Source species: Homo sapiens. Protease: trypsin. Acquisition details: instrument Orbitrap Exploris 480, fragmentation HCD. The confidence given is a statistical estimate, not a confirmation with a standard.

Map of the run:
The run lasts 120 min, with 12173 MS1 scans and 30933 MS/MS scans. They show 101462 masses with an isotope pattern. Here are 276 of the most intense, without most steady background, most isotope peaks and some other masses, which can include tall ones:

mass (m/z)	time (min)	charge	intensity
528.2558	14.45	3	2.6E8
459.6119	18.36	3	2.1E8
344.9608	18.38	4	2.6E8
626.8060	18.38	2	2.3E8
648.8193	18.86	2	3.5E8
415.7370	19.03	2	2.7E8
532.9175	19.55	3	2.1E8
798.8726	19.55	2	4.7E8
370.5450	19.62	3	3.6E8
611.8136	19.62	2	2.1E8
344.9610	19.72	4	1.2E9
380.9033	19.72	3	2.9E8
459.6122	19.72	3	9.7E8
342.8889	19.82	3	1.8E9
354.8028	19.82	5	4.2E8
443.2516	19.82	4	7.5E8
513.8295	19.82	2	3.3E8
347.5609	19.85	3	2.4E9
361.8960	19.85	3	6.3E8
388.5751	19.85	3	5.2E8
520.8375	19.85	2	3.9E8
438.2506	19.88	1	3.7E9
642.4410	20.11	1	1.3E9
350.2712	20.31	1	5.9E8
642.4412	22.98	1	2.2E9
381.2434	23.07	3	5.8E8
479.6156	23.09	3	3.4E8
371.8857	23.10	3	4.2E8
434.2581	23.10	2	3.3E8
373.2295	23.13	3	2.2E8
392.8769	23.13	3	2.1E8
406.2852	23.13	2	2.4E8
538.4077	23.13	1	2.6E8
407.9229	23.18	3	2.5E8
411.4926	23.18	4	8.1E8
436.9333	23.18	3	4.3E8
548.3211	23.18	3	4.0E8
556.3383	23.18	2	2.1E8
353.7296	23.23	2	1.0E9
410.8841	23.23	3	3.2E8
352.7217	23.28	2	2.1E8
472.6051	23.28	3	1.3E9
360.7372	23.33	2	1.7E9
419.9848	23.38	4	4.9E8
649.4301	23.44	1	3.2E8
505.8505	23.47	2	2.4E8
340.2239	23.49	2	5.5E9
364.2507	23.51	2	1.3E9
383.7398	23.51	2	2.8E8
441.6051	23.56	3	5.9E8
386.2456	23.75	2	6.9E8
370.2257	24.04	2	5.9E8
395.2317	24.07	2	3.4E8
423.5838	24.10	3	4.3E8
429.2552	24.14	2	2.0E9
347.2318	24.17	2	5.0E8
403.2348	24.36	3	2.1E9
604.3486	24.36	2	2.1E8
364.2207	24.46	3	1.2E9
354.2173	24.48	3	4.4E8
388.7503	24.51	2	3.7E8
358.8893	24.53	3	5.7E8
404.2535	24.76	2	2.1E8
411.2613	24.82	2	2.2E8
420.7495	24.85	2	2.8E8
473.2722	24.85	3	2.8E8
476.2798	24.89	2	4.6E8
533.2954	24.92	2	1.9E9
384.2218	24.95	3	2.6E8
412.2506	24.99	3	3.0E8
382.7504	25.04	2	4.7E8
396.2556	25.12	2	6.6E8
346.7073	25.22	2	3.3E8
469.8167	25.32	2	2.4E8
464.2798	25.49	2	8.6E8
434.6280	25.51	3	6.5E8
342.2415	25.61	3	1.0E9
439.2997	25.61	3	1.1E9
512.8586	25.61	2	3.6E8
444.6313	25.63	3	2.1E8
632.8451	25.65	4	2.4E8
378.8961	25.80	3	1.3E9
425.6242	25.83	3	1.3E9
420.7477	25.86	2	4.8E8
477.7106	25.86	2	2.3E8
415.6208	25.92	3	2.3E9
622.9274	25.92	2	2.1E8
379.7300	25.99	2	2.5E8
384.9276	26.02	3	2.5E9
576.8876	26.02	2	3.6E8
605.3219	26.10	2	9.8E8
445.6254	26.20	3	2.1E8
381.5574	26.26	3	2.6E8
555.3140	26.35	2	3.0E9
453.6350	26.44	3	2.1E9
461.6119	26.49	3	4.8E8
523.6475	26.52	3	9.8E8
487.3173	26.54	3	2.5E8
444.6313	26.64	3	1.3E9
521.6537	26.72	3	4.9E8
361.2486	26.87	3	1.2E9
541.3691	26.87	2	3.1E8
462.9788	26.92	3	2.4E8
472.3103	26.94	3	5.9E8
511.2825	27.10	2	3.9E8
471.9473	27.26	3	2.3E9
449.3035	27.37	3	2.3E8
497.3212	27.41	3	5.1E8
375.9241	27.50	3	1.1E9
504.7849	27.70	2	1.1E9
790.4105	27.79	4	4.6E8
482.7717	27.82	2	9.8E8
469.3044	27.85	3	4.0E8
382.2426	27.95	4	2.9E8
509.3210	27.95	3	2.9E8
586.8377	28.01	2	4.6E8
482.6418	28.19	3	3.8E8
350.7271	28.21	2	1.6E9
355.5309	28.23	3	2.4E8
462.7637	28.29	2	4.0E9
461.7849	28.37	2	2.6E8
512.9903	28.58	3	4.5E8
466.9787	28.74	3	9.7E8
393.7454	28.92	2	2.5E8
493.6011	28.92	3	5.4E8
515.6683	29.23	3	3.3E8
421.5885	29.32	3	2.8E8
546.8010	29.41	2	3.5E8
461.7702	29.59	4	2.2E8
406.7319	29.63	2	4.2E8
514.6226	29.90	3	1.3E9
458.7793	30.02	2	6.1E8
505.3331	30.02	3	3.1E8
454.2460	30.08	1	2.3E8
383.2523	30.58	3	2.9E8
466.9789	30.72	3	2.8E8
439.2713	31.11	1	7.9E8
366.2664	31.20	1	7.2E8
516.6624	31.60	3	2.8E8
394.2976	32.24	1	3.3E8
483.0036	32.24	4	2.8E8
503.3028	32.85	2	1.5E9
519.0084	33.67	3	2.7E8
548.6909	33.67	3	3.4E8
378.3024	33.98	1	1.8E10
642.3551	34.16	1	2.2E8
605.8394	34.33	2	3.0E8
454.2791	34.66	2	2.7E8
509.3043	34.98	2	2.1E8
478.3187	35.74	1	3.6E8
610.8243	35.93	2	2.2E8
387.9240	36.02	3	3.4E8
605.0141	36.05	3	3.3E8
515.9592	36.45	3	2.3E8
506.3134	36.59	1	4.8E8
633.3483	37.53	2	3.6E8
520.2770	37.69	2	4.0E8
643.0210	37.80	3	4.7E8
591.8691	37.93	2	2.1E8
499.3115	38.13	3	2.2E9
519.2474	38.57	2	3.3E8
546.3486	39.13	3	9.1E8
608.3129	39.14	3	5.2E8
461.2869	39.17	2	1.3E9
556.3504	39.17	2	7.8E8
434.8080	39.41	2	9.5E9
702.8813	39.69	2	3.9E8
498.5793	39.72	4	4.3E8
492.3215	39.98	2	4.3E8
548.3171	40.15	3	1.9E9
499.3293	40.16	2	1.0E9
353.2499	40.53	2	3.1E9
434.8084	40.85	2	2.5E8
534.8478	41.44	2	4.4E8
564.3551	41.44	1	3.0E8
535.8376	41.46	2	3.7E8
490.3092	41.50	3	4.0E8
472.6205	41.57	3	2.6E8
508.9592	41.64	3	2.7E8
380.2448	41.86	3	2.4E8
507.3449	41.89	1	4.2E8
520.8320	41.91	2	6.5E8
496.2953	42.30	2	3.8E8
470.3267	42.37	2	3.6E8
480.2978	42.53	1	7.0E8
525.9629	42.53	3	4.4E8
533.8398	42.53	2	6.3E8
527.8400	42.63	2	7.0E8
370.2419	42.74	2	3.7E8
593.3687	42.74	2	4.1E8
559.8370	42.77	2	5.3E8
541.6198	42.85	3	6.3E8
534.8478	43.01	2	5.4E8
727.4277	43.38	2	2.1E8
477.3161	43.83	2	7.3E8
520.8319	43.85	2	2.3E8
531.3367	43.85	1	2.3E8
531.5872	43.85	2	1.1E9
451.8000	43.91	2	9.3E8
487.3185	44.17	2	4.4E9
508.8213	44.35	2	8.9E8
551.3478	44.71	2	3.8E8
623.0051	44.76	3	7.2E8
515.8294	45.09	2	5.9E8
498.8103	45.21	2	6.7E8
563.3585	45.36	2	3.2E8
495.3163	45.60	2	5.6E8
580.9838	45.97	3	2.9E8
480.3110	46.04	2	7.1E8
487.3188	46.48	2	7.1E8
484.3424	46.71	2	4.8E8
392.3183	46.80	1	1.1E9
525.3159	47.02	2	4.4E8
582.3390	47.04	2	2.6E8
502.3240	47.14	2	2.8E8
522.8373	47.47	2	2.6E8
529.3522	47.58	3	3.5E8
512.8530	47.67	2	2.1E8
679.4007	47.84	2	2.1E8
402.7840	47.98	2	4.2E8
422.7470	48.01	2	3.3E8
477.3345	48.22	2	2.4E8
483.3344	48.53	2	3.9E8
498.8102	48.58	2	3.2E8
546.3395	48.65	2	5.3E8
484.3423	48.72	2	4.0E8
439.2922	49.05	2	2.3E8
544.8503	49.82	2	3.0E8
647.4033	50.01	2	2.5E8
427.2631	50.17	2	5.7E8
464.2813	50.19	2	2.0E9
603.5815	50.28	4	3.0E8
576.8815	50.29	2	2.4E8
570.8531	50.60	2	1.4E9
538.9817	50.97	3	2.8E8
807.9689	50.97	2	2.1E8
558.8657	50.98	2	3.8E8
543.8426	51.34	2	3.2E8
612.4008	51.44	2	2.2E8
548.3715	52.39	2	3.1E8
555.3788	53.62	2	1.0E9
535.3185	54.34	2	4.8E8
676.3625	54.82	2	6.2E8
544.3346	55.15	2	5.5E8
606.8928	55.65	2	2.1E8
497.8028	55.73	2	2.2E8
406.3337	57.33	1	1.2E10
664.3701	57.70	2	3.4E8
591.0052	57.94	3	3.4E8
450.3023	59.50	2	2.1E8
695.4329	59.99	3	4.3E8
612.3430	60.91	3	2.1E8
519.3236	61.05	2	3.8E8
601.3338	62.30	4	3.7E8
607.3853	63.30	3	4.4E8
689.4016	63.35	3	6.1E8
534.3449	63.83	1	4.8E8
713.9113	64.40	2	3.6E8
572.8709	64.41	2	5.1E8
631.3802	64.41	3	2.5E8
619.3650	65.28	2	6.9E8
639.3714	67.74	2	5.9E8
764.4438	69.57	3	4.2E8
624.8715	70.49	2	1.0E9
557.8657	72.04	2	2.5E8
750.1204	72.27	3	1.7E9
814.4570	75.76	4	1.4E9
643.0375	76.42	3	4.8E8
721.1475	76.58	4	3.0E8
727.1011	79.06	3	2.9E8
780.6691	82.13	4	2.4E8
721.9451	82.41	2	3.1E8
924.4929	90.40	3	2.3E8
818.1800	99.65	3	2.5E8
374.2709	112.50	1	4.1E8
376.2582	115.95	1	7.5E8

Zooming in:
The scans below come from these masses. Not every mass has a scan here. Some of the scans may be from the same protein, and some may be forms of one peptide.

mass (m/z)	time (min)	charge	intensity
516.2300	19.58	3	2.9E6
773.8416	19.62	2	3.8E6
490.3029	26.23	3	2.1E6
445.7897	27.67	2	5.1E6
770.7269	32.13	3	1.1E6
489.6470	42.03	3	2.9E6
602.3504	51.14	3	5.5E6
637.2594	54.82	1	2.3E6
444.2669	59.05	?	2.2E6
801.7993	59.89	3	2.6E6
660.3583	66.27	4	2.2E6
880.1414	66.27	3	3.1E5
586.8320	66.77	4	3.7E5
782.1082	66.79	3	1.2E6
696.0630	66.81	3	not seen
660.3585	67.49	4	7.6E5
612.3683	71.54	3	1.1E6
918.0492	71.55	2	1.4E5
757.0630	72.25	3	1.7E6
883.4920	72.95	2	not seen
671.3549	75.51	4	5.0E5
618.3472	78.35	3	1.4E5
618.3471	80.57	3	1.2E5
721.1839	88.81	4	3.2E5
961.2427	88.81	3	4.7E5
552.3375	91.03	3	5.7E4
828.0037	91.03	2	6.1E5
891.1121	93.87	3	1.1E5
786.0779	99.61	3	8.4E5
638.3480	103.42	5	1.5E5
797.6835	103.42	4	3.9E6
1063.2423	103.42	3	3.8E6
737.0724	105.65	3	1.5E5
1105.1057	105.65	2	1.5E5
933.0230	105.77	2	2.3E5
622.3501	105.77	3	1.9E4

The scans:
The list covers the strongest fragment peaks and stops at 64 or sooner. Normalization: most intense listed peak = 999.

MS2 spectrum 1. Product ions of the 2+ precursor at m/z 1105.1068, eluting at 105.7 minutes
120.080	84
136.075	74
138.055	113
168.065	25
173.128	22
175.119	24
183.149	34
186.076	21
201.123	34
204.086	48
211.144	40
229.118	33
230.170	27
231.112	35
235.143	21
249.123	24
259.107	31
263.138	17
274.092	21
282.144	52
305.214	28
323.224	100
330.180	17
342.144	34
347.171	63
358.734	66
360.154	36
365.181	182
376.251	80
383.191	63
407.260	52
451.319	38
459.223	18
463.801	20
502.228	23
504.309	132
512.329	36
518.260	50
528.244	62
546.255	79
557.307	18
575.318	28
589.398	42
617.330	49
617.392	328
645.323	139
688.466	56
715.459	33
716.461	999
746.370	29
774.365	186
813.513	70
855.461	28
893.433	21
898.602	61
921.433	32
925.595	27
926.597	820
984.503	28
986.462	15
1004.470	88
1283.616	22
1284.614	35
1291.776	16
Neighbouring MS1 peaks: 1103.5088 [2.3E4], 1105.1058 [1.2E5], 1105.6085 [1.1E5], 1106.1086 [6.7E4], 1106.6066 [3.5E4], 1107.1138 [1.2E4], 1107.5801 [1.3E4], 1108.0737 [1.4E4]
Fragment assignments:
1283.62: y12
376.25: b1
504.31: b2
617.39: b3
716.46: b4
813.51: b5
926.60: b6
589.40: a3
688.47: a4
898.60: a6
173.13: TV-CO internal
183.15: PL-CO internal
201.12: TV internal
211.14: PL internal
229.12: VE internal
231.11: FT-H2O internal
235.14: YV-CO internal
249.12: FT internal
263.14: YV internal
282.14: PPS internal
383.19: PPST internal
546.26: PPSTY internal
645.32: PPSTYV internal
120.08: immonium F
136.08: immonium Y
305.21: whole tag
Call: (+304.21)-AQLVPLPPSTYVEFTVSG [85%]; else other [15%]

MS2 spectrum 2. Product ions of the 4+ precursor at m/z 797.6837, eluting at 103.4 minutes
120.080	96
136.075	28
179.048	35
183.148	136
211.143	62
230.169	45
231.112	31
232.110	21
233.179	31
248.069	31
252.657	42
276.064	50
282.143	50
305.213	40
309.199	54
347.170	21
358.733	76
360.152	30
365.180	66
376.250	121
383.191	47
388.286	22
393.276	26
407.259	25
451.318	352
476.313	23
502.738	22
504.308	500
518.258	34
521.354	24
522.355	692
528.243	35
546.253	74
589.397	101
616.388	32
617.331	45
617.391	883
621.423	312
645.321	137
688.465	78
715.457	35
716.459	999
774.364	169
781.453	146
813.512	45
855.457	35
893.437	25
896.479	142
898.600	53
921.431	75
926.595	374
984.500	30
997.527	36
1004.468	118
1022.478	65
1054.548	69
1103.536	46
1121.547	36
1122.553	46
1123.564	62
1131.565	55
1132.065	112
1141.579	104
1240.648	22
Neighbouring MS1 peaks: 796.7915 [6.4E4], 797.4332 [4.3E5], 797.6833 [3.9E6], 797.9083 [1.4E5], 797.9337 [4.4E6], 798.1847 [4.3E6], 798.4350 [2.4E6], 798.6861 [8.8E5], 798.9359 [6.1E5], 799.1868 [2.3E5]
Against scan 1, the neutral mass is about 978.51 Da heavier. Shared peaks include scan 1's b1, b2, b3, b4, b5 and b6.
Fragment assignments:
451.32: y1
522.36: y2
621.42: y3
781.45: y4
896.48: y5
997.53: y6
1054.55: y7
1141.58: y8
1240.65: y9
1131.57: y18++
376.25: b1
504.31: b2
617.39: b3
716.46: b4
813.51: b5
926.60: b6
1123.56: y8-H2O
1122.55: y18-H2O++
476.31: a2
589.40: a3
688.47: a4
898.60: a6
183.15: PL-CO internal
211.14: PL internal
248.07: DC(+57.02)-CO internal
276.06: DC(+57.02) internal
282.14: PPS internal
383.19: PPST internal
546.25: PPSTY internal
645.32: PPSTYV internal
120.08: immonium F
136.08: immonium Y
305.21: whole tag
1132.07: y18++ isotope
Call: (+304.21)-AQLVPLPPSTYVEFTVSGTDC(+57.02)VAK(+304.21) [99%]

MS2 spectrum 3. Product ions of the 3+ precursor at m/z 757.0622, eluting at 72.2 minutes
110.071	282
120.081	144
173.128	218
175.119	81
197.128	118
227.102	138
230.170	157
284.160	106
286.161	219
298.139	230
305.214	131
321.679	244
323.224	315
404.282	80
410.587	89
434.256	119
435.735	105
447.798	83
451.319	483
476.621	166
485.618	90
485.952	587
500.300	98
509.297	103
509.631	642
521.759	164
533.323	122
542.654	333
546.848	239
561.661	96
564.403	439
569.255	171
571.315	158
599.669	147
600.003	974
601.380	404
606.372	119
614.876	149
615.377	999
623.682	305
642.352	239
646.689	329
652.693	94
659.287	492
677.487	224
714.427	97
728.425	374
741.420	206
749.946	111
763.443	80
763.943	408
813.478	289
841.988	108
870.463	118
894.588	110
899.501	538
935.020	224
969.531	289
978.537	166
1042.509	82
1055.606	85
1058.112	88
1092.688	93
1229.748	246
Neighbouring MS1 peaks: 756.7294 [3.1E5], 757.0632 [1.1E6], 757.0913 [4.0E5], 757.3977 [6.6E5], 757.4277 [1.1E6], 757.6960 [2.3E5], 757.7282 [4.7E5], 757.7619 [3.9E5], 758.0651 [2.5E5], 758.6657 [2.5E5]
Fragment assignments:
451.32: y1
564.40: y2
677.49: y3
434.26: b1
571.32: b2
286.16: b2++
642.35: b3
321.68: b3++
741.42: b4
870.46: b5
435.74: b5++
1042.51: b7
521.76: b7++
659.29: b9++
110.07: immonium H
120.08: immonium F
305.21: whole tag
Call: (+304.21)-EHAVEGDC(+57.02)DFQLLK(+304.21) [99%]

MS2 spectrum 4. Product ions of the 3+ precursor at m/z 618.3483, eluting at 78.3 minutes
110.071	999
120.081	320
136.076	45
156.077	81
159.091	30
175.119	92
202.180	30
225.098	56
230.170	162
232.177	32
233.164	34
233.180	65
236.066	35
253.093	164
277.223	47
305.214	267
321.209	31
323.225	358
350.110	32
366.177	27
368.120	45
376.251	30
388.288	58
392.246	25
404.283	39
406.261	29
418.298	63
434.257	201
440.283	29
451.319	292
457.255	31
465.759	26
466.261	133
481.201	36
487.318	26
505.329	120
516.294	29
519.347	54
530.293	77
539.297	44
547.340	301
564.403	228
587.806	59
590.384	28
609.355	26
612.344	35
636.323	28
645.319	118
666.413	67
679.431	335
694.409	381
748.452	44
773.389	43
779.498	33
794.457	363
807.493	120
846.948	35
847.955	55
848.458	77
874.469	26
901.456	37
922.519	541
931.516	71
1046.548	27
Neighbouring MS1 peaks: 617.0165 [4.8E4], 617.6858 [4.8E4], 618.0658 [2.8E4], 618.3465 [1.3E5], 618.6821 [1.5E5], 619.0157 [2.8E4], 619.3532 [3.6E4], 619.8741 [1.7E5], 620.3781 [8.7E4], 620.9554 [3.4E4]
Fragment assignments:
451.32: y1
564.40: y2
679.43: y3
794.46: y4
931.52: y5
466.26: y5++
1046.55: y6
434.26: b1
547.34: b2
694.41: b3
807.49: b4
922.52: b5
530.29: b6++
587.81: b7++
645.32: b8++
457.26: y5-H2O++
406.26: a1
519.35: a2
666.41: a3
779.50: a4
612.34: p-H2O+++
225.10: DH-CO internal
253.09: DH internal
366.18: LDH internal
368.12: DHN(+0.98) internal
481.20: LDHN(+0.98) internal
110.07: immonium H
120.08: immonium F
305.21: whole tag
Call: (+304.21)-ELFLDHN(+0.98)DLK(+304.21) [99%]

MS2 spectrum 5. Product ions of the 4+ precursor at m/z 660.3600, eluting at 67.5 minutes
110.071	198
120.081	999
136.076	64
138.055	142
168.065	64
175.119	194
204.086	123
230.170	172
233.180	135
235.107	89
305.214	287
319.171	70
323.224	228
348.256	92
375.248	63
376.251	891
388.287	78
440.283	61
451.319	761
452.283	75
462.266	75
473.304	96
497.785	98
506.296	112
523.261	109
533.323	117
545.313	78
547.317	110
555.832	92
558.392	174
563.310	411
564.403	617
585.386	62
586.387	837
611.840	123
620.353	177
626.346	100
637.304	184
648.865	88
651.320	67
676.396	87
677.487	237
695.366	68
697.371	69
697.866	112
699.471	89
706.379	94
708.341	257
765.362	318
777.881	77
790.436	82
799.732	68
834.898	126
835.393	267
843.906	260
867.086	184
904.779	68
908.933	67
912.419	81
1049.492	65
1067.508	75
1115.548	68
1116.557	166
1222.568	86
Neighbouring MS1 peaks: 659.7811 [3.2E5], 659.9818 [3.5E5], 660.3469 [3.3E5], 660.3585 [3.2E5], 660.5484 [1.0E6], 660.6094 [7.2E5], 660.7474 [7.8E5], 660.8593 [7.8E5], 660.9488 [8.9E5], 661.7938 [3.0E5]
Compared with scan 3, this peptide measures about 369.25 Da heavier. The peaks in common include that scan's y1, y2 and y3. Shifted by that mass, divided by the ion's charge: that scan's b3++ to 506.30 (b6++ here), b5++ to 620.35 (b8++ here), b7++ to 706.38 (b10++ here), b9++ to 843.91 (b12++ here).
Fragment assignments:
451.32: y1
564.40: y2
677.49: y3
506.30: b6++
555.83: b7++
620.35: b8++
648.87: b9++
706.38: b10++
843.91: b12++
462.27: b5-NH3++
497.79: b6-NH3++
547.32: b7-NH3++
611.84: b8-NH3++
697.37: b10-H2O++
697.87: b10-NH3++
777.88: b11-NH3++
834.90: b12-H2O++
835.39: b12-NH3++
908.93: b13-NH3++
110.07: immonium H
120.08: immonium F
305.21: whole tag
Call: QLK(+304.21)EHAVEGDC(+57.02)DFQLLK(+304.21) [99%]

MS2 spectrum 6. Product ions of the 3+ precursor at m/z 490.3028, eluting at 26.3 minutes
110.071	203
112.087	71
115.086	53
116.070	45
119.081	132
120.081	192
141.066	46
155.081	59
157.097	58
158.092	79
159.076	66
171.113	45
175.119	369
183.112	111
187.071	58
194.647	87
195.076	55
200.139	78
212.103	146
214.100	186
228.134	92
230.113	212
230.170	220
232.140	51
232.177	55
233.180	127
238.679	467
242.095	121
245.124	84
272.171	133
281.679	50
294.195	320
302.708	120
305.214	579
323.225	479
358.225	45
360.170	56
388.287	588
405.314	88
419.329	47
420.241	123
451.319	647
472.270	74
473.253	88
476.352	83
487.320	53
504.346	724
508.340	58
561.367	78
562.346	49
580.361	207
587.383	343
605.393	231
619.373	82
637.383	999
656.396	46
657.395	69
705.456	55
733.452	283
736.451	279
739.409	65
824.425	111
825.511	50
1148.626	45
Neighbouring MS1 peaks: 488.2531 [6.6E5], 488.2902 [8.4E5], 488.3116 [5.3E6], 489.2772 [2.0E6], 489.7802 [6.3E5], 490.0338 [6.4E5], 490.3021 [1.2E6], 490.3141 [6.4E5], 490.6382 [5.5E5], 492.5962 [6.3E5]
Fragment assignments:
451.32: y1
580.36: y2
637.38: y3
736.45: y4
504.35: b2
605.39: b3
733.45: b4
562.35: y2-H2O
281.68: y2-H2O++
619.37: y3-H2O
487.32: b2-NH3
587.38: b3-H2O
294.20: b3-H2O++
358.23: b4-H2O++
405.31: a1
476.35: a2
705.46: a4
157.10: VG internal
159.08: GE-CO internal
187.07: GE internal
200.14: QV-CO internal
212.10: TQ-H2O internal
228.13: QV internal
230.11: TQ internal
305.21: whole tag
Call: K(+304.21)ATQVGEK(+304.21) [85%]; else (+304.21)-KATQVGEK(+304.21) [10%]
Localization is not certain.

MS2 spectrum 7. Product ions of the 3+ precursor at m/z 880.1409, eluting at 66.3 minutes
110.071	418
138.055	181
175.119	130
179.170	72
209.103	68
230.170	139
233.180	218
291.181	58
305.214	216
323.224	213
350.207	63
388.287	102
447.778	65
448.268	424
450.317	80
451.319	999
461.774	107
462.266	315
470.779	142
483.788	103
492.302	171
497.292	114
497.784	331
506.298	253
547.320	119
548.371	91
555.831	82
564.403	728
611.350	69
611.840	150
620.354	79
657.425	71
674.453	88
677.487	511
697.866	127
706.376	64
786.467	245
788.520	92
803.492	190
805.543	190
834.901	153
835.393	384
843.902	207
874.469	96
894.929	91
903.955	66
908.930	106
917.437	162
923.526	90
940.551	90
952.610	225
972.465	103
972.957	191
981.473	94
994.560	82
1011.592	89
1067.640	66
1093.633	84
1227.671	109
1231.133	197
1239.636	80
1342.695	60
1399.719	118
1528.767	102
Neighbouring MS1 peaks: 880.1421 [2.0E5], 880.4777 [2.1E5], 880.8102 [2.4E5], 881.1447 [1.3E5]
The same neutral mass as scan 5, at another charge. Recurring here: that scan's b6++, b7++, b8++, b10++, b12++, y1, y2 and y3.
Fragment assignments:
451.32: y1
564.40: y2
677.49: y3
805.54: y4
952.61: y5
1067.64: y6
1227.67: y7
1342.70: y8
1399.72: y9
1528.77: y10
674.45: b3
803.49: b4
940.55: b5
470.78: b5++
1011.59: b6
506.30: b6++
555.83: b7++
620.35: b8++
706.38: b10++
843.90: b12++
917.44: b13++
981.47: b14++
788.52: y4-NH3
657.43: b3-NH3
786.47: b4-NH3
923.53: b5-NH3
461.77: b5-H2O++
462.27: b5-NH3++
994.56: b6-NH3
497.29: b6-H2O++
497.78: b6-NH3++
1093.63: b7-NH3
547.32: b7-NH3++
611.35: b8-H2O++
611.84: b8-NH3++
697.87: b10-NH3++
834.90: b12-H2O++
835.39: b12-NH3++
908.93: b13-NH3++
972.47: b14-H2O++
972.96: b14-NH3++
874.47: p-NH3+++
209.10: HA internal
110.07: immonium H
305.21: whole tag
Call: QLK(+304.21)EHAVEGDC(+57.02)DFQLLK(+304.21) [99%]

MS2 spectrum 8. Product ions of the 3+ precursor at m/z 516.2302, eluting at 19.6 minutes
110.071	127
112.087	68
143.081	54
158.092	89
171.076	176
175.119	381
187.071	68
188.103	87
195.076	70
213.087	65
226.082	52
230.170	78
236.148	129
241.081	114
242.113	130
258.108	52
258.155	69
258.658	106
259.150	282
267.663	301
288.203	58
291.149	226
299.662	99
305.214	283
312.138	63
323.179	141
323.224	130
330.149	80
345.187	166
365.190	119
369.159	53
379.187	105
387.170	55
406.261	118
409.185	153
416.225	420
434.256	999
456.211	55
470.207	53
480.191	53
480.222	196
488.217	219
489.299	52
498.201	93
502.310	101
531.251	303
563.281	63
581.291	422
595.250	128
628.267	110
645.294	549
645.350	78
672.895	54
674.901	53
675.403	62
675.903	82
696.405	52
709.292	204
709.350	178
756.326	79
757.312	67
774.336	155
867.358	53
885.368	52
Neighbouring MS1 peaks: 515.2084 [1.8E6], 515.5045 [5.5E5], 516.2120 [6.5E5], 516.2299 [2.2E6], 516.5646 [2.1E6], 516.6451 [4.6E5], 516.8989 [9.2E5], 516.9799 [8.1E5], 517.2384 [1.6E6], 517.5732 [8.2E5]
Fragment assignments:
175.12: y1
409.19: y3
480.22: y4
595.25: y5
709.29: y6
434.26: b1
581.29: b2
709.35: b3
158.09: y1-NH3
258.16: y2-CH4SO
345.19: y3-CH4SO
416.23: y4-CH4SO
531.25: y5-CH4SO
645.29: y6-CH4SO
774.34: y7-CH4SO
563.28: b2-H2O
645.35: b3-CH4SO
406.26: a1
112.09: immonium R-NH3
305.21: whole tag
Call: (+304.21)-EM(+15.99)QENDASM(+15.99)R [99%]

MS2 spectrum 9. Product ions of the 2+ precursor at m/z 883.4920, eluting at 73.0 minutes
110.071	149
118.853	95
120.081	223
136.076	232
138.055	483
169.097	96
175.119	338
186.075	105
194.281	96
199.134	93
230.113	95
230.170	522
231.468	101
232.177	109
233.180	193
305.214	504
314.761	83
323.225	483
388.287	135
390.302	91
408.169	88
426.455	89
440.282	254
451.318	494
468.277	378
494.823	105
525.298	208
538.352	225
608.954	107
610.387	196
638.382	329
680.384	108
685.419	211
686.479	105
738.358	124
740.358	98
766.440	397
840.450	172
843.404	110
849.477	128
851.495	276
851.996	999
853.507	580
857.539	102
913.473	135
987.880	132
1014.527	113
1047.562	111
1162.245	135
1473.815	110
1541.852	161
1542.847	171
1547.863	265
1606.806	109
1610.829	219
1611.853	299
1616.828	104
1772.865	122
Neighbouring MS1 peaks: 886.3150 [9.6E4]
Fragment assignments:
451.32: y1
538.35: y2
685.42: y3
853.51: y5
468.28: b1
525.30: b2
638.38: b3
766.44: b4
913.47: b5
849.48: b5-CH4SO
440.28: a1
610.39: a3
851.50: p-CH4SO++
120.08: immonium F
136.08: immonium Y
305.21: whole tag
Call: (+304.21)-YGIQM(+15.99)PAFSK(+304.21) [95%]

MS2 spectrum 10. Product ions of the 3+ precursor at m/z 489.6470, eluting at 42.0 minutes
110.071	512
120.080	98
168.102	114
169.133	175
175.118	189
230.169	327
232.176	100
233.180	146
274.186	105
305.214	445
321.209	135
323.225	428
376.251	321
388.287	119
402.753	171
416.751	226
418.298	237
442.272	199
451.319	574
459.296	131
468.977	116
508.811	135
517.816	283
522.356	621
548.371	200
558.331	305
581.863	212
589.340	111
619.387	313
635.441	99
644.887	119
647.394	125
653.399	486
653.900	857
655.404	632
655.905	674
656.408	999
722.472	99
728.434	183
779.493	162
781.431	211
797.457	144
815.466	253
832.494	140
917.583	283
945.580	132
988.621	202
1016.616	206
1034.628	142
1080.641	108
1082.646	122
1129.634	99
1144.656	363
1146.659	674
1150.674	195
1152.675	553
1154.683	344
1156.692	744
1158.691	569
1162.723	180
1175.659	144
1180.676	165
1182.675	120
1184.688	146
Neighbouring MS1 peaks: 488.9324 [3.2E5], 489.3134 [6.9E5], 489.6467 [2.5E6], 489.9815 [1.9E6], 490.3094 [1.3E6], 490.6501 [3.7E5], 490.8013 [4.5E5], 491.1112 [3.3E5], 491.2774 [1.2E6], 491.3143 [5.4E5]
Fragment assignments:
451.32: y1
522.36: y2
635.44: y3
722.47: y4
779.49: y5
832.49: b5
416.75: b5++
945.58: b6
1016.62: b7
508.81: b7++
558.33: b2-NH3
728.43: b4-NH3
815.47: b5-NH3
917.58: a6
988.62: a7
305.21: whole tag
Call: (+304.21)-RNLGSIAK(+304.21) [85%]; else other [15%]

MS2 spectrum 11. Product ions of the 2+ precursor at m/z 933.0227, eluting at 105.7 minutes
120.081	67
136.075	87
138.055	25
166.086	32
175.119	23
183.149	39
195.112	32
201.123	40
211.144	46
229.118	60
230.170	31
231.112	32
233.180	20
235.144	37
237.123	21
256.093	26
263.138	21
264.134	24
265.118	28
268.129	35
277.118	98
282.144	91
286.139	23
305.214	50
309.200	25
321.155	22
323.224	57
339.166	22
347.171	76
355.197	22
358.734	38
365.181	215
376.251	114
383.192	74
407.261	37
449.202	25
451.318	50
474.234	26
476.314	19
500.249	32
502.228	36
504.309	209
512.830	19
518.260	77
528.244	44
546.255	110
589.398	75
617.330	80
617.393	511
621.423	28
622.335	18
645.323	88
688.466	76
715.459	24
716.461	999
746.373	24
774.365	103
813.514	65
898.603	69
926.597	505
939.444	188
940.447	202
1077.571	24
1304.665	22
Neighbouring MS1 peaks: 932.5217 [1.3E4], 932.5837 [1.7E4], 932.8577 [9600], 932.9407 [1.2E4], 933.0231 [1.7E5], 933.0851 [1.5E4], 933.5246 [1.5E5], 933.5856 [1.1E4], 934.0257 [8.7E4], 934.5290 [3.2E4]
Against scan 1, the neutral mass is about 344.17 Da lighter. Recurring here: that scan's b1, b2, b3, b4, b5 and b6. Shifted by that mass: that scan's y12 to 939.44 (y8 here).
Fragment assignments:
166.09: y1
939.44: y8
376.25: b1
504.31: b2
617.39: b3
716.46: b4
813.51: b5
926.60: b6
277.12: y2-H2O
476.31: a2
589.40: a3
688.47: a4
898.60: a6
183.15: PL-CO internal
195.11: PP internal
201.12: VE-CO internal
211.14: PL internal
229.12: VE internal
235.14: YV-CO internal
237.12: TY-CO internal
263.14: YV internal
264.13: PPS-H2O internal
265.12: TY internal
268.13: PST-H2O internal
282.14: PPS internal
286.14: PST internal
383.19: PPST internal
449.20: PSTY internal
546.26: PPSTY internal
645.32: PPSTYV internal
120.08: immonium F
136.08: immonium Y
305.21: whole tag
940.45: y8 isotope
Call: (+304.21)-AQLVPLPPSTYVEF [99%]

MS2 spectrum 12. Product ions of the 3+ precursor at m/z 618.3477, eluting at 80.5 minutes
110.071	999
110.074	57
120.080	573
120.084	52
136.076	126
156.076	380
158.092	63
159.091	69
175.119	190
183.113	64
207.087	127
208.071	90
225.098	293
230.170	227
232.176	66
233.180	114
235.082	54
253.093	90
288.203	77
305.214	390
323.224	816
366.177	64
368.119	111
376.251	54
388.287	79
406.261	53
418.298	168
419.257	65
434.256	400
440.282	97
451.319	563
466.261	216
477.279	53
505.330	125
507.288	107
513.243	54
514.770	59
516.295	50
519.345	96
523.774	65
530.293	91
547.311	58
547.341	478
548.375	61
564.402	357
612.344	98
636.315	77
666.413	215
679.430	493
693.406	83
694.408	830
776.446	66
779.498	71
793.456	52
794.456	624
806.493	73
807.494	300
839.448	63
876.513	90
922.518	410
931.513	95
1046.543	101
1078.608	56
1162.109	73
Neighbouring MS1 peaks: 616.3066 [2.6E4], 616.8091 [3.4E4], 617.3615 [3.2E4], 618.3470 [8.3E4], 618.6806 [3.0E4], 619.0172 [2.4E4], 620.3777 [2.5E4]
The same precursor as scan 4, but 2 min later. Shared peaks include that scan's b6++, y1, y2, y3, y4, y5, y5++ and y6.
Fragment assignments:
451.32: y1
564.40: y2
679.43: y3
794.46: y4
931.51: y5
466.26: y5++
1046.54: y6
523.77: y6++
434.26: b1
547.34: b2
694.41: b3
807.49: b4
922.52: b5
530.29: b6++
776.45: y4-H2O
514.77: y6-H2O++
636.32: b8-H2O++
406.26: a1
519.35: a2
666.41: a3
779.50: a4
612.34: p-H2O+++
225.10: DH-CO internal
253.09: DH internal
366.18: LDH internal
368.12: DHN(+0.98) internal
513.24: FLDH internal
110.07: immonium H
120.08: immonium F
305.21: whole tag
Call: (+304.21)-ELFLDHN(+0.98)DLK(+304.21) [99%]

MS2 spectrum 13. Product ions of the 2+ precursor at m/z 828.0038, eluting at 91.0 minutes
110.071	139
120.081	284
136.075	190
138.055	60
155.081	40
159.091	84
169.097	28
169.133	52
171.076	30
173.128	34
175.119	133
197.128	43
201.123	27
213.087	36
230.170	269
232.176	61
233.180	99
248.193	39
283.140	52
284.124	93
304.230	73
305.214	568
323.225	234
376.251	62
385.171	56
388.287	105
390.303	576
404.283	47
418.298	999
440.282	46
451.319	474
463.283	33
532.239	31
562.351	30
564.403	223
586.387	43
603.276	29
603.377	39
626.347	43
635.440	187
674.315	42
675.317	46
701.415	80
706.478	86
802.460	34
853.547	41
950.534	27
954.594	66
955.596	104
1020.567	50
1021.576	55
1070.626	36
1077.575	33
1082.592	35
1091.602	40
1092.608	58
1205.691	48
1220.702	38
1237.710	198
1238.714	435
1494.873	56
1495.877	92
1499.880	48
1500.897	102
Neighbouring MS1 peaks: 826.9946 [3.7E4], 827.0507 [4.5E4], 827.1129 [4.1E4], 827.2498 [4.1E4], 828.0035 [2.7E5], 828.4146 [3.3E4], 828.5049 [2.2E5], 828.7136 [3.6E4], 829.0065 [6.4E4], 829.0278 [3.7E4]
Fragment assignments:
451.32: y1
564.40: y2
635.44: y3
706.48: y4
853.55: y5
954.59: y6
1237.71: y9
418.30: b1
586.39: b3
701.42: b4
802.46: b5
1020.57: b7
1091.60: b8
390.30: a1
169.10: PA internal
284.12: PAD internal
385.17: PADT internal
532.24: PADTF internal
603.28: PADTFA internal
120.08: immonium F
305.21: whole tag
1021.58: b7 isotope
Call: (+304.21)-IPADTFAALK(+304.21) [99%]

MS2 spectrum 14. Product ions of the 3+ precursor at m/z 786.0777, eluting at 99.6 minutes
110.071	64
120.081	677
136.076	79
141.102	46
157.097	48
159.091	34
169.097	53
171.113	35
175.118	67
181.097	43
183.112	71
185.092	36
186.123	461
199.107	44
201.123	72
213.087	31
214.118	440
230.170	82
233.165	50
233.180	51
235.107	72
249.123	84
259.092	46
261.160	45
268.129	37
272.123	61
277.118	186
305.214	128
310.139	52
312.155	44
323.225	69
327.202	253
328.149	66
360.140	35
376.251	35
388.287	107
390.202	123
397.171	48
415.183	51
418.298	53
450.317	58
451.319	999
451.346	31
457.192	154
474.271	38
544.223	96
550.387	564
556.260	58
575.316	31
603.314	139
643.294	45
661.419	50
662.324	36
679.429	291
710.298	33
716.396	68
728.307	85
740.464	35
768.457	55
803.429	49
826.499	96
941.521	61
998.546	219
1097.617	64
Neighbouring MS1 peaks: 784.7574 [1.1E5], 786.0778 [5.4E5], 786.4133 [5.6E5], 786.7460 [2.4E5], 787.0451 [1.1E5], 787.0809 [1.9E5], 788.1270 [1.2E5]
Fragment assignments:
451.32: y1
550.39: y2
679.43: y3
826.50: y4
941.52: y5
998.55: y6
1097.62: y7
214.12: b2
327.20: b3
474.27: b4
603.31: b5
716.40: b6
803.43: b7
661.42: y3-H2O
186.12: a2
575.32: a5
157.10: VG internal
171.11: PT-CO internal
181.10: PT-H2O internal
183.11: IS-H2O internal
185.09: SP internal
199.11: PT internal
201.12: IS internal
233.17: IF-CO internal
249.12: FE-CO internal
259.09: EE internal
261.16: IF internal
272.12: VGD internal
277.12: FE internal
310.14: PTE-H2O internal
328.15: PTE internal
360.14: TEE internal
390.20: IFE internal
415.18: SPTE internal
457.19: PTEE internal
556.26: PTEEV internal
120.08: immonium F
305.21: whole tag
Call: NVIFEISPTEEVGDFEVK(+304.21) [99%]

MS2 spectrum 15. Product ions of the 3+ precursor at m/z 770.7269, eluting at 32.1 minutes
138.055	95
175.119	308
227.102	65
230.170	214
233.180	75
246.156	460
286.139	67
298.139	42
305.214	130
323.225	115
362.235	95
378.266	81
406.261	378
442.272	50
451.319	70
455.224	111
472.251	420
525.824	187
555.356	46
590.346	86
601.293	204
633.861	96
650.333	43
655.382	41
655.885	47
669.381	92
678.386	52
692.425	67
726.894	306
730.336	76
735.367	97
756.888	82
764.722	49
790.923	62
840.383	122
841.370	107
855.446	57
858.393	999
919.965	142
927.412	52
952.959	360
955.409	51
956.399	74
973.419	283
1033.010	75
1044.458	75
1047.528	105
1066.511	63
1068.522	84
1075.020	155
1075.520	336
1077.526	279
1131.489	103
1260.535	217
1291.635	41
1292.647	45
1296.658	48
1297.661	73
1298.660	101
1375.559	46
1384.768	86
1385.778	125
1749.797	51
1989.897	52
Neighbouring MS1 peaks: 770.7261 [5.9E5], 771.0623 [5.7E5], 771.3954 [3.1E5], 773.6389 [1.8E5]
Fragment assignments:
175.12: y1
246.16: y2
472.25: y4
601.29: y5
730.34: y6
858.39: y7
973.42: y8
1044.46: y9
1131.49: y10
1260.54: y11
1375.56: y12
952.96: y14++
406.26: b1
525.82: b4++
590.35: b5++
633.86: b6++
669.38: b7++
726.89: b8++
790.92: b9++
855.45: b10++
919.97: b11++
1033.01: b13++
1068.52: b14++
455.22: y4-NH3
840.38: y7-H2O
841.37: y7-NH3
955.41: y8-H2O
956.40: y8-NH3
378.27: a1
764.72: p-H2O+++
227.10: EP internal
298.14: PEA internal
305.21: whole tag
Call: (+304.21)-TPK(+304.21)DESAN(+0.98)QEEPEAR [99%]

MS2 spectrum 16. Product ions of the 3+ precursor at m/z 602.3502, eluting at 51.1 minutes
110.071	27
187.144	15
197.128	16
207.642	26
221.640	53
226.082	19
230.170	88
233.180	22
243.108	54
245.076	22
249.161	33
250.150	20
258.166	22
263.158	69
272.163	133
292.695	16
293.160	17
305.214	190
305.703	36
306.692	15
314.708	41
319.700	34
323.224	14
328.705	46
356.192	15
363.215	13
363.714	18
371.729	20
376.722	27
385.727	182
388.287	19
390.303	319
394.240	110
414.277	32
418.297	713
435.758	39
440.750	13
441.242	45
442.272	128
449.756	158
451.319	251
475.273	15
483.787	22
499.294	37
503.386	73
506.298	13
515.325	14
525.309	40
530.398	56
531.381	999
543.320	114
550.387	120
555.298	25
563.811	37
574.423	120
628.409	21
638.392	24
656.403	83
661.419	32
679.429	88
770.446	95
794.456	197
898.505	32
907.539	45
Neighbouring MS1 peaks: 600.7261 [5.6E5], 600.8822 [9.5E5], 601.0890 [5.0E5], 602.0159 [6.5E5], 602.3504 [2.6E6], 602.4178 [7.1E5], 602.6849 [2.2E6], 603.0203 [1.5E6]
Fragment assignments:
451.32: y1
550.39: y2
679.43: y3
794.46: y4
907.54: y5
442.27: b1
221.64: b1++
543.32: b2
272.16: b2++
656.40: b3
328.71: b3++
770.45: b4
385.73: b4++
898.51: b5
449.76: b5++
506.30: b6++
563.81: b7++
661.42: y3-H2O
525.31: b2-H2O
263.16: b2-H2O++
638.39: b3-H2O
319.70: b3-H2O++
376.72: b4-H2O++
440.75: b5-H2O++
441.24: b5-NH3++
555.30: b7-NH3++
414.28: a1
515.33: a2
628.41: a3
243.11: NQ internal
245.08: DE internal
356.19: LNQ internal
110.07: immonium H
305.21: whole tag
Call: (+304.21)-HTLNQIDEVK(+304.21) [99%]

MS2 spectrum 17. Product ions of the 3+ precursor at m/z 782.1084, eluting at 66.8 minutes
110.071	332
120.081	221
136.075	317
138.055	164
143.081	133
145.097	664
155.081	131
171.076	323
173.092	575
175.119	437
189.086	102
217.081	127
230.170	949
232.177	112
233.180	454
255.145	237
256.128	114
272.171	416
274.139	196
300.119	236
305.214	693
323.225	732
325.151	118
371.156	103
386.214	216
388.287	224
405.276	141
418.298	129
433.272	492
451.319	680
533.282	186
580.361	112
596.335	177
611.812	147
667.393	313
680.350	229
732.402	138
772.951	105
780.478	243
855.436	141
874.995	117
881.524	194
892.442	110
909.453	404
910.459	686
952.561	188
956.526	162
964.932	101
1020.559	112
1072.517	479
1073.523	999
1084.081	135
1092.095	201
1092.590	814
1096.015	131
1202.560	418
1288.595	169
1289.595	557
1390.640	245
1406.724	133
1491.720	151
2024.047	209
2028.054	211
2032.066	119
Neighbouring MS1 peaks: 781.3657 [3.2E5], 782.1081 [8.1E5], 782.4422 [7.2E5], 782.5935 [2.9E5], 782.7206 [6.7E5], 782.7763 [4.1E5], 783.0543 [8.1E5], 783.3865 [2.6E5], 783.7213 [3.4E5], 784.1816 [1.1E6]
Fragment assignments:
451.32: y1
580.36: y2
667.39: y3
780.48: y4
881.52: y5
952.56: y6
772.95: y8++
875.00: y10++
956.53: y11++
433.27: b1
596.34: b2
732.40: b7++
405.28: a1
120.08: immonium F
136.08: immonium Y
305.21: whole tag
Call: (+304.21)-QYGFC(+57.02)K(+304.21)ATLSEK(+304.21) [99%]

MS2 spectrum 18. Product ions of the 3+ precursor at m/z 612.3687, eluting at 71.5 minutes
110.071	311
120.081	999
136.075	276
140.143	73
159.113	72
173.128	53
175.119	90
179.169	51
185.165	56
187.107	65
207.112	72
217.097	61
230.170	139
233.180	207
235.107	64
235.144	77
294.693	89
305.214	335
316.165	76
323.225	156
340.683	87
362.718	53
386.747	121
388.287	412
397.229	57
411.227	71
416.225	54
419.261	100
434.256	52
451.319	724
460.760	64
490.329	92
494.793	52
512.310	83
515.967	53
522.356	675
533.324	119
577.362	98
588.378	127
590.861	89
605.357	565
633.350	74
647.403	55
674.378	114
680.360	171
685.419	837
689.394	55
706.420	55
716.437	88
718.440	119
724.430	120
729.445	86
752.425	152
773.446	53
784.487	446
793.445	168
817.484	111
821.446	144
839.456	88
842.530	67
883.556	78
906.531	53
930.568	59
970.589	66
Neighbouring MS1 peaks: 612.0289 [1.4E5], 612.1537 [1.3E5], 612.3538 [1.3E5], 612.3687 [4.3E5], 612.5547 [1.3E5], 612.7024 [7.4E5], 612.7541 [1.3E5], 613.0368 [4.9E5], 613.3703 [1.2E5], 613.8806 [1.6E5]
Fragment assignments:
451.32: y1
522.36: y2
685.42: y3
784.49: y4
883.56: y5
970.59: y6
718.44: b4
159.11: SV-CO internal
187.11: SV internal
207.11: FS-CO internal
217.10: FS-H2O internal
235.11: FS internal
490.33: GK(+304.21) internal
605.36: DGK(+304.21) internal
724.43: GK(+304.21)FS internal
752.43: DGK(+304.21)F internal
120.08: immonium F
136.08: immonium Y
305.21: whole tag
Call: LDGK(+304.21)FSVVYAK(+304.21) [99%]

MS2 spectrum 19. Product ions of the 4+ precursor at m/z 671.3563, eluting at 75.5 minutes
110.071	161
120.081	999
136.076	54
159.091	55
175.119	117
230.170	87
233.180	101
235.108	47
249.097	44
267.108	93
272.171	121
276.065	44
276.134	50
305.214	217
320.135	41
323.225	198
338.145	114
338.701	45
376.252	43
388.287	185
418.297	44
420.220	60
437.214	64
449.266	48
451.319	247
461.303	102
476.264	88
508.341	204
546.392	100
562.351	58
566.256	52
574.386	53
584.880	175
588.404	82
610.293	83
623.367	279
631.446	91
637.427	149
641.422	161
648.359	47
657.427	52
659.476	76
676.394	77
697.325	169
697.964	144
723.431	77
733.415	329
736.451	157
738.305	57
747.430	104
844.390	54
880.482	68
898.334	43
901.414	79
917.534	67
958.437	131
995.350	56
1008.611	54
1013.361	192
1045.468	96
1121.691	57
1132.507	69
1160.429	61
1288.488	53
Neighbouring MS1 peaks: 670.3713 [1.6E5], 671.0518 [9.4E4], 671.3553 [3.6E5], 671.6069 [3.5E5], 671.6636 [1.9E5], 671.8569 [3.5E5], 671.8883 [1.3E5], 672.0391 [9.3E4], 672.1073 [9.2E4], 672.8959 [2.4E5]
Fragment assignments:
451.32: y1
508.34: y2
623.37: y3
736.45: y4
584.88: y5++
641.42: y6++
697.96: y7++
267.11: b2
338.15: b3
437.21: b4
566.26: b5
738.31: b7
898.33: b8
1013.36: b9
1160.43: b10
1288.49: b11
249.10: b2-H2O
320.14: b3-H2O
995.35: b9-H2O
276.07: DC(+57.02) internal
276.13: FQ internal
546.39: LK(+304.21) internal
659.48: LLK(+304.21) internal
110.07: immonium H
120.08: immonium F
305.21: whole tag
Call: EHAVEGDC(+57.02)DFQLLK(+304.21)LDGK(+304.21) [99%]

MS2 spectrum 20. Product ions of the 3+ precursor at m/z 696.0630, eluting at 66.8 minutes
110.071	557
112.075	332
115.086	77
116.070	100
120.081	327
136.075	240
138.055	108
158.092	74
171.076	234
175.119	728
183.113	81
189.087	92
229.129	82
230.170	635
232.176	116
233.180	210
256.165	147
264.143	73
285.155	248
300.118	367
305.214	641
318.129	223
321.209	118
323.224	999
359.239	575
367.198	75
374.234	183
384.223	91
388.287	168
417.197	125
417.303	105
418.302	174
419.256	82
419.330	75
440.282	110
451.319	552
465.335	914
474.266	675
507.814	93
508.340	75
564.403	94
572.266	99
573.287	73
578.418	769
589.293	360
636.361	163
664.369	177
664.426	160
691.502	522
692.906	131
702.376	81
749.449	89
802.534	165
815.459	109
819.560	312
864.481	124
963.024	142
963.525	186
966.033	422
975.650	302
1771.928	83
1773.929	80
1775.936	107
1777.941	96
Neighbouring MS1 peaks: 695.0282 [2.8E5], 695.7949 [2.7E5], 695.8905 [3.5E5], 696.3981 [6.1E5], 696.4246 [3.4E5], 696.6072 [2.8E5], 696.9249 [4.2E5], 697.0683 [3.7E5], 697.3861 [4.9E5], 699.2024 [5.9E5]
Fragment assignments:
175.12: y1
359.24: y3
474.27: y4
589.29: y5
702.38: y6
815.46: y7
419.26: b1
507.81: b3++
636.36: b5++
692.91: b6++
749.45: b7++
864.48: b9++
158.09: y1-NH3
229.13: y2-NH3
572.27: y5-NH3
136.08: immonium Y
305.21: whole tag
Call: (+304.21)-NK(+304.21)YQELIN(+0.98)DIAR [99%]

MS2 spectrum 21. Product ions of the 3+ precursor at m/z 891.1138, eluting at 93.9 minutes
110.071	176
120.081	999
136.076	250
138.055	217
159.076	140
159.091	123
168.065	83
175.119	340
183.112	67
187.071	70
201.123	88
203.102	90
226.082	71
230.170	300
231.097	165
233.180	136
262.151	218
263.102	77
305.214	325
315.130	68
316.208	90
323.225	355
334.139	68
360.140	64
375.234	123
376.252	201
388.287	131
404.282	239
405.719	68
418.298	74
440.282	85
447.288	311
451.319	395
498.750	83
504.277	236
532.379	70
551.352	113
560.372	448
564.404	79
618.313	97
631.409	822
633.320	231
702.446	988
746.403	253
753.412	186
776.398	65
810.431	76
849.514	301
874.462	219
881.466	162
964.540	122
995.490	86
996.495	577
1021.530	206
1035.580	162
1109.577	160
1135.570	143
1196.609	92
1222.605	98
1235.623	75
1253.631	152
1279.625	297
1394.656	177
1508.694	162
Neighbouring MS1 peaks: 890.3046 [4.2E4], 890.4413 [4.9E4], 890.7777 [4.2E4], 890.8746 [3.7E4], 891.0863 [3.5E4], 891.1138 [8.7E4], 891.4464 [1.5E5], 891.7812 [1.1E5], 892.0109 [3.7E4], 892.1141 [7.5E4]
Fragment assignments:
175.12: y1
262.15: y2
375.23: y3
504.28: y4
633.32: y5
746.40: y6
874.46: y7
1021.53: y8
1135.57: y9
1222.61: y10
1279.63: y11
1394.66: y12
1508.69: y13
376.25: b1
447.29: b2
560.37: b3
631.41: b4
702.45: b5
849.51: b6
964.54: b7
1035.58: b8
532.38: a3
159.08: N(+0.98)A-CO internal
183.11: IS-H2O internal
187.07: N(+0.98)A internal
201.12: IS internal
263.10: FN(+0.98) internal
315.13: N(+0.98)AQ internal
334.14: AFN(+0.98) internal
120.08: immonium F
305.21: whole tag
Call: (+304.21)-AALAAFN(+0.98)AQNN(+0.98)GSNFQLEEISR [98%]

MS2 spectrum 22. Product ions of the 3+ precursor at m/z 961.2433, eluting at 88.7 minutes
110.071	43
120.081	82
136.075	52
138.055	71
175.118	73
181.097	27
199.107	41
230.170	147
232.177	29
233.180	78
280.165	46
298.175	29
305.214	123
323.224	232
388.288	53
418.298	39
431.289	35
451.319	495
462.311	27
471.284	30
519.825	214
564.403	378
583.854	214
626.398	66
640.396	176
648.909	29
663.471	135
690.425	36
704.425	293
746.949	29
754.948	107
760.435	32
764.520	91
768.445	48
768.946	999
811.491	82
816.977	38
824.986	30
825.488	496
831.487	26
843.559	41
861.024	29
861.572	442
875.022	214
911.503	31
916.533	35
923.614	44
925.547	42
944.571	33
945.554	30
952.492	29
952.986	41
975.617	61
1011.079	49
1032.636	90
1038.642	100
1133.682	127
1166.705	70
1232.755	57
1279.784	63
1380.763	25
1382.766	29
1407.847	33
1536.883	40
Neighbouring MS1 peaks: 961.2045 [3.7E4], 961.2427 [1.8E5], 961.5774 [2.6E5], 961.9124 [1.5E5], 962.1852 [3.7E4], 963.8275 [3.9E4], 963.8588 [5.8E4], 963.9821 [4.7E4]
Fragment assignments:
451.32: y1
564.40: y2
663.47: y3
764.52: y4
861.57: y5
431.29: y5++
975.62: y6
1032.64: y7
1133.68: y8
1232.76: y9
923.61: b3
462.31: b3++
1038.64: b4
519.83: b4++
1166.71: b5
583.85: b5++
1279.78: b6
640.40: b6++
1407.85: b7
704.43: b7++
1536.88: b8
768.95: b8++
825.49: b9++
875.02: b10++
925.55: b11++
1011.08: b13++
843.56: y5-H2O
760.44: b8-NH3++
816.98: b9-NH3++
916.53: b11-H2O++
181.10: PT-H2O internal
199.11: PT internal
280.17: PTV-H2O internal
298.18: PTV internal
305.21: whole tag
Call: (+304.21)-SK(+304.21)VDQIQEIVTGNPTVIK(+304.21) [99%]

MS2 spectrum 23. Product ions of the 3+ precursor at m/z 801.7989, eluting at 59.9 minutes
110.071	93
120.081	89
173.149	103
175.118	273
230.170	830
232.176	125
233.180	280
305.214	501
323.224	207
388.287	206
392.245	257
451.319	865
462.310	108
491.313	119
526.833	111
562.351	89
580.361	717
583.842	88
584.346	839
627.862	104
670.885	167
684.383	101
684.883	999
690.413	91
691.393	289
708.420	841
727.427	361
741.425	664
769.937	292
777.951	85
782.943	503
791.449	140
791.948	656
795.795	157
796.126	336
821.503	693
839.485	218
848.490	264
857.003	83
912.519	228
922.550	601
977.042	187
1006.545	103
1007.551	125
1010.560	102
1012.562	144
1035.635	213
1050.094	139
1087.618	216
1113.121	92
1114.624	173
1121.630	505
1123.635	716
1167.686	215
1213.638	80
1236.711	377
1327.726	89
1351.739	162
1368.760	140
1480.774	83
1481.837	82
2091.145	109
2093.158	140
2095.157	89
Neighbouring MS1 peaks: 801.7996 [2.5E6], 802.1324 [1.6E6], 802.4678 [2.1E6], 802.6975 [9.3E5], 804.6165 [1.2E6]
Fragment assignments:
451.32: y1
580.36: y2
708.42: y3
821.50: y4
922.55: y5
1035.64: y6
1236.71: y8
1351.74: y9
1480.77: y10
392.25: b1
491.31: b2
462.31: b3++
526.83: b4++
1167.69: b5
584.35: b5++
627.86: b6++
1368.76: b7
684.88: b7++
1481.84: b8
741.43: b8++
791.95: b9++
848.49: b10++
912.52: b11++
977.04: b12++
562.35: y2-H2O
690.41: y3-H2O
691.39: y3-NH3
782.94: b9-H2O++
839.49: b10-H2O++
795.80: p-H2O+++
796.13: p-NH3+++
305.21: whole tag
Call: (+304.21)-SVK(+304.21)EDSNLTLQEK(+304.21) [99%]

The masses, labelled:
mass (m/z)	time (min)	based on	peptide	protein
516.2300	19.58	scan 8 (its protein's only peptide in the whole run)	(+304.21)-EM(+15.99)QENDASM(+15.99)R	UQCRC1 (rests on one peptide)
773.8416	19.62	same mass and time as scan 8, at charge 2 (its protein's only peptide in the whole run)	(+304.21)-EM(+15.99)QENDASM(+15.99)R	UQCRC1 (rests on one peptide)
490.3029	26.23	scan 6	K(+304.21)ATQVGEK(+304.21) (site uncertain)	VASP
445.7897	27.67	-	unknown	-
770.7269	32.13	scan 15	(+304.21)-TPK(+304.21)DESAN(+0.98)QEEPEAR	VASP
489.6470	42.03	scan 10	(+304.21)-RNLGSIAK(+304.21)	IQGAP1
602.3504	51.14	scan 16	(+304.21)-HTLNQIDEVK(+304.21)	AHSG
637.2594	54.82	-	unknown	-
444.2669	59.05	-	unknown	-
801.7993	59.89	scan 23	(+304.21)-SVK(+304.21)EDSNLTLQEK(+304.21)	IQGAP1
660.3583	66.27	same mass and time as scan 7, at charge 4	QLK(+304.21)EHAVEGDC(+57.02)DFQLLK(+304.21)	AHSG
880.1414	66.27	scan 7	QLK(+304.21)EHAVEGDC(+57.02)DFQLLK(+304.21)	AHSG
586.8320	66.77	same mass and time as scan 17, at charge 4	(+304.21)-QYGFC(+57.02)K(+304.21)ATLSEK(+304.21)	AHSG
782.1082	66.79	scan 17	(+304.21)-QYGFC(+57.02)K(+304.21)ATLSEK(+304.21)	AHSG
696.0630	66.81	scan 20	(+304.21)-NK(+304.21)YQELIN(+0.98)DIAR	IQGAP1
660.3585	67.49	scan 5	QLK(+304.21)EHAVEGDC(+57.02)DFQLLK(+304.21)	AHSG
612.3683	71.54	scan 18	LDGK(+304.21)FSVVYAK(+304.21)	AHSG
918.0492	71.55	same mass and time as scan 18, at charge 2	LDGK(+304.21)FSVVYAK(+304.21)	AHSG
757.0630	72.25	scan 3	(+304.21)-EHAVEGDC(+57.02)DFQLLK(+304.21)	AHSG
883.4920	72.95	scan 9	(+304.21)-YGIQM(+15.99)PAFSK(+304.21)	IQGAP1
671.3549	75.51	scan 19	EHAVEGDC(+57.02)DFQLLK(+304.21)LDGK(+304.21)	AHSG
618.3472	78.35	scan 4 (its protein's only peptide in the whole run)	(+304.21)-ELFLDHN(+0.98)DLK(+304.21)	ECM2 (rests on one peptide)
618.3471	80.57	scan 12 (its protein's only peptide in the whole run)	(+304.21)-ELFLDHN(+0.98)DLK(+304.21)	ECM2 (rests on one peptide)
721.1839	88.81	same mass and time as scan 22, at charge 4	(+304.21)-SK(+304.21)VDQIQEIVTGNPTVIK(+304.21)	IQGAP1
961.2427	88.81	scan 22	(+304.21)-SK(+304.21)VDQIQEIVTGNPTVIK(+304.21)	IQGAP1
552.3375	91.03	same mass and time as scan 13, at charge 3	(+304.21)-IPADTFAALK(+304.21)	IQGAP1
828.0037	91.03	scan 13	(+304.21)-IPADTFAALK(+304.21)	IQGAP1
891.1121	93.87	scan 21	(+304.21)-AALAAFN(+0.98)AQNN(+0.98)GSNFQLEEISR	AHSG
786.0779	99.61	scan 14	NVIFEISPTEEVGDFEVK(+304.21)	IQGAP1
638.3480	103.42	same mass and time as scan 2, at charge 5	(+304.21)-AQLVPLPPSTYVEFTVSGTDC(+57.02)VAK(+304.21)	AHSG
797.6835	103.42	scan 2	(+304.21)-AQLVPLPPSTYVEFTVSGTDC(+57.02)VAK(+304.21)	AHSG
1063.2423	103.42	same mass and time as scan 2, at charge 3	(+304.21)-AQLVPLPPSTYVEFTVSGTDC(+57.02)VAK(+304.21)	AHSG
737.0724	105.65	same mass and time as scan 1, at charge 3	(+304.21)-AQLVPLPPSTYVEFTVSG	AHSG
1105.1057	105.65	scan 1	(+304.21)-AQLVPLPPSTYVEFTVSG	AHSG
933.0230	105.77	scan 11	(+304.21)-AQLVPLPPSTYVEF	AHSG
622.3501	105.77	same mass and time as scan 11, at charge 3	(+304.21)-AQLVPLPPSTYVEF	AHSG

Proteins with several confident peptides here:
- Scans 1, 2, 3, 5, 7, 11, 16, 17, 18, 19 and 21: 10 peptides of Alpha-2-HS-glycoprotein (AHSG, P02765). These scans cover residues 58-67, 104-131, 166-211 and 226-237 of its 367 residues.
- Scans 6 and 15: 2 peptides of Vasodilator-stimulated phosphoprotein (VASP, P50552). These scans cover residues 276-298 of its 380 residues.
- Scans 9, 10, 13, 14, 20, 22 and 23: 7 peptides of Ras GTPase-activating-like protein IQGAP1 (IQGAP1, P46940). These scans cover residues 192-201, 232-241, 1036-1053, 1223-1230, 1443-1455, 1476-1487 and 1587-1604 of its 1657 residues.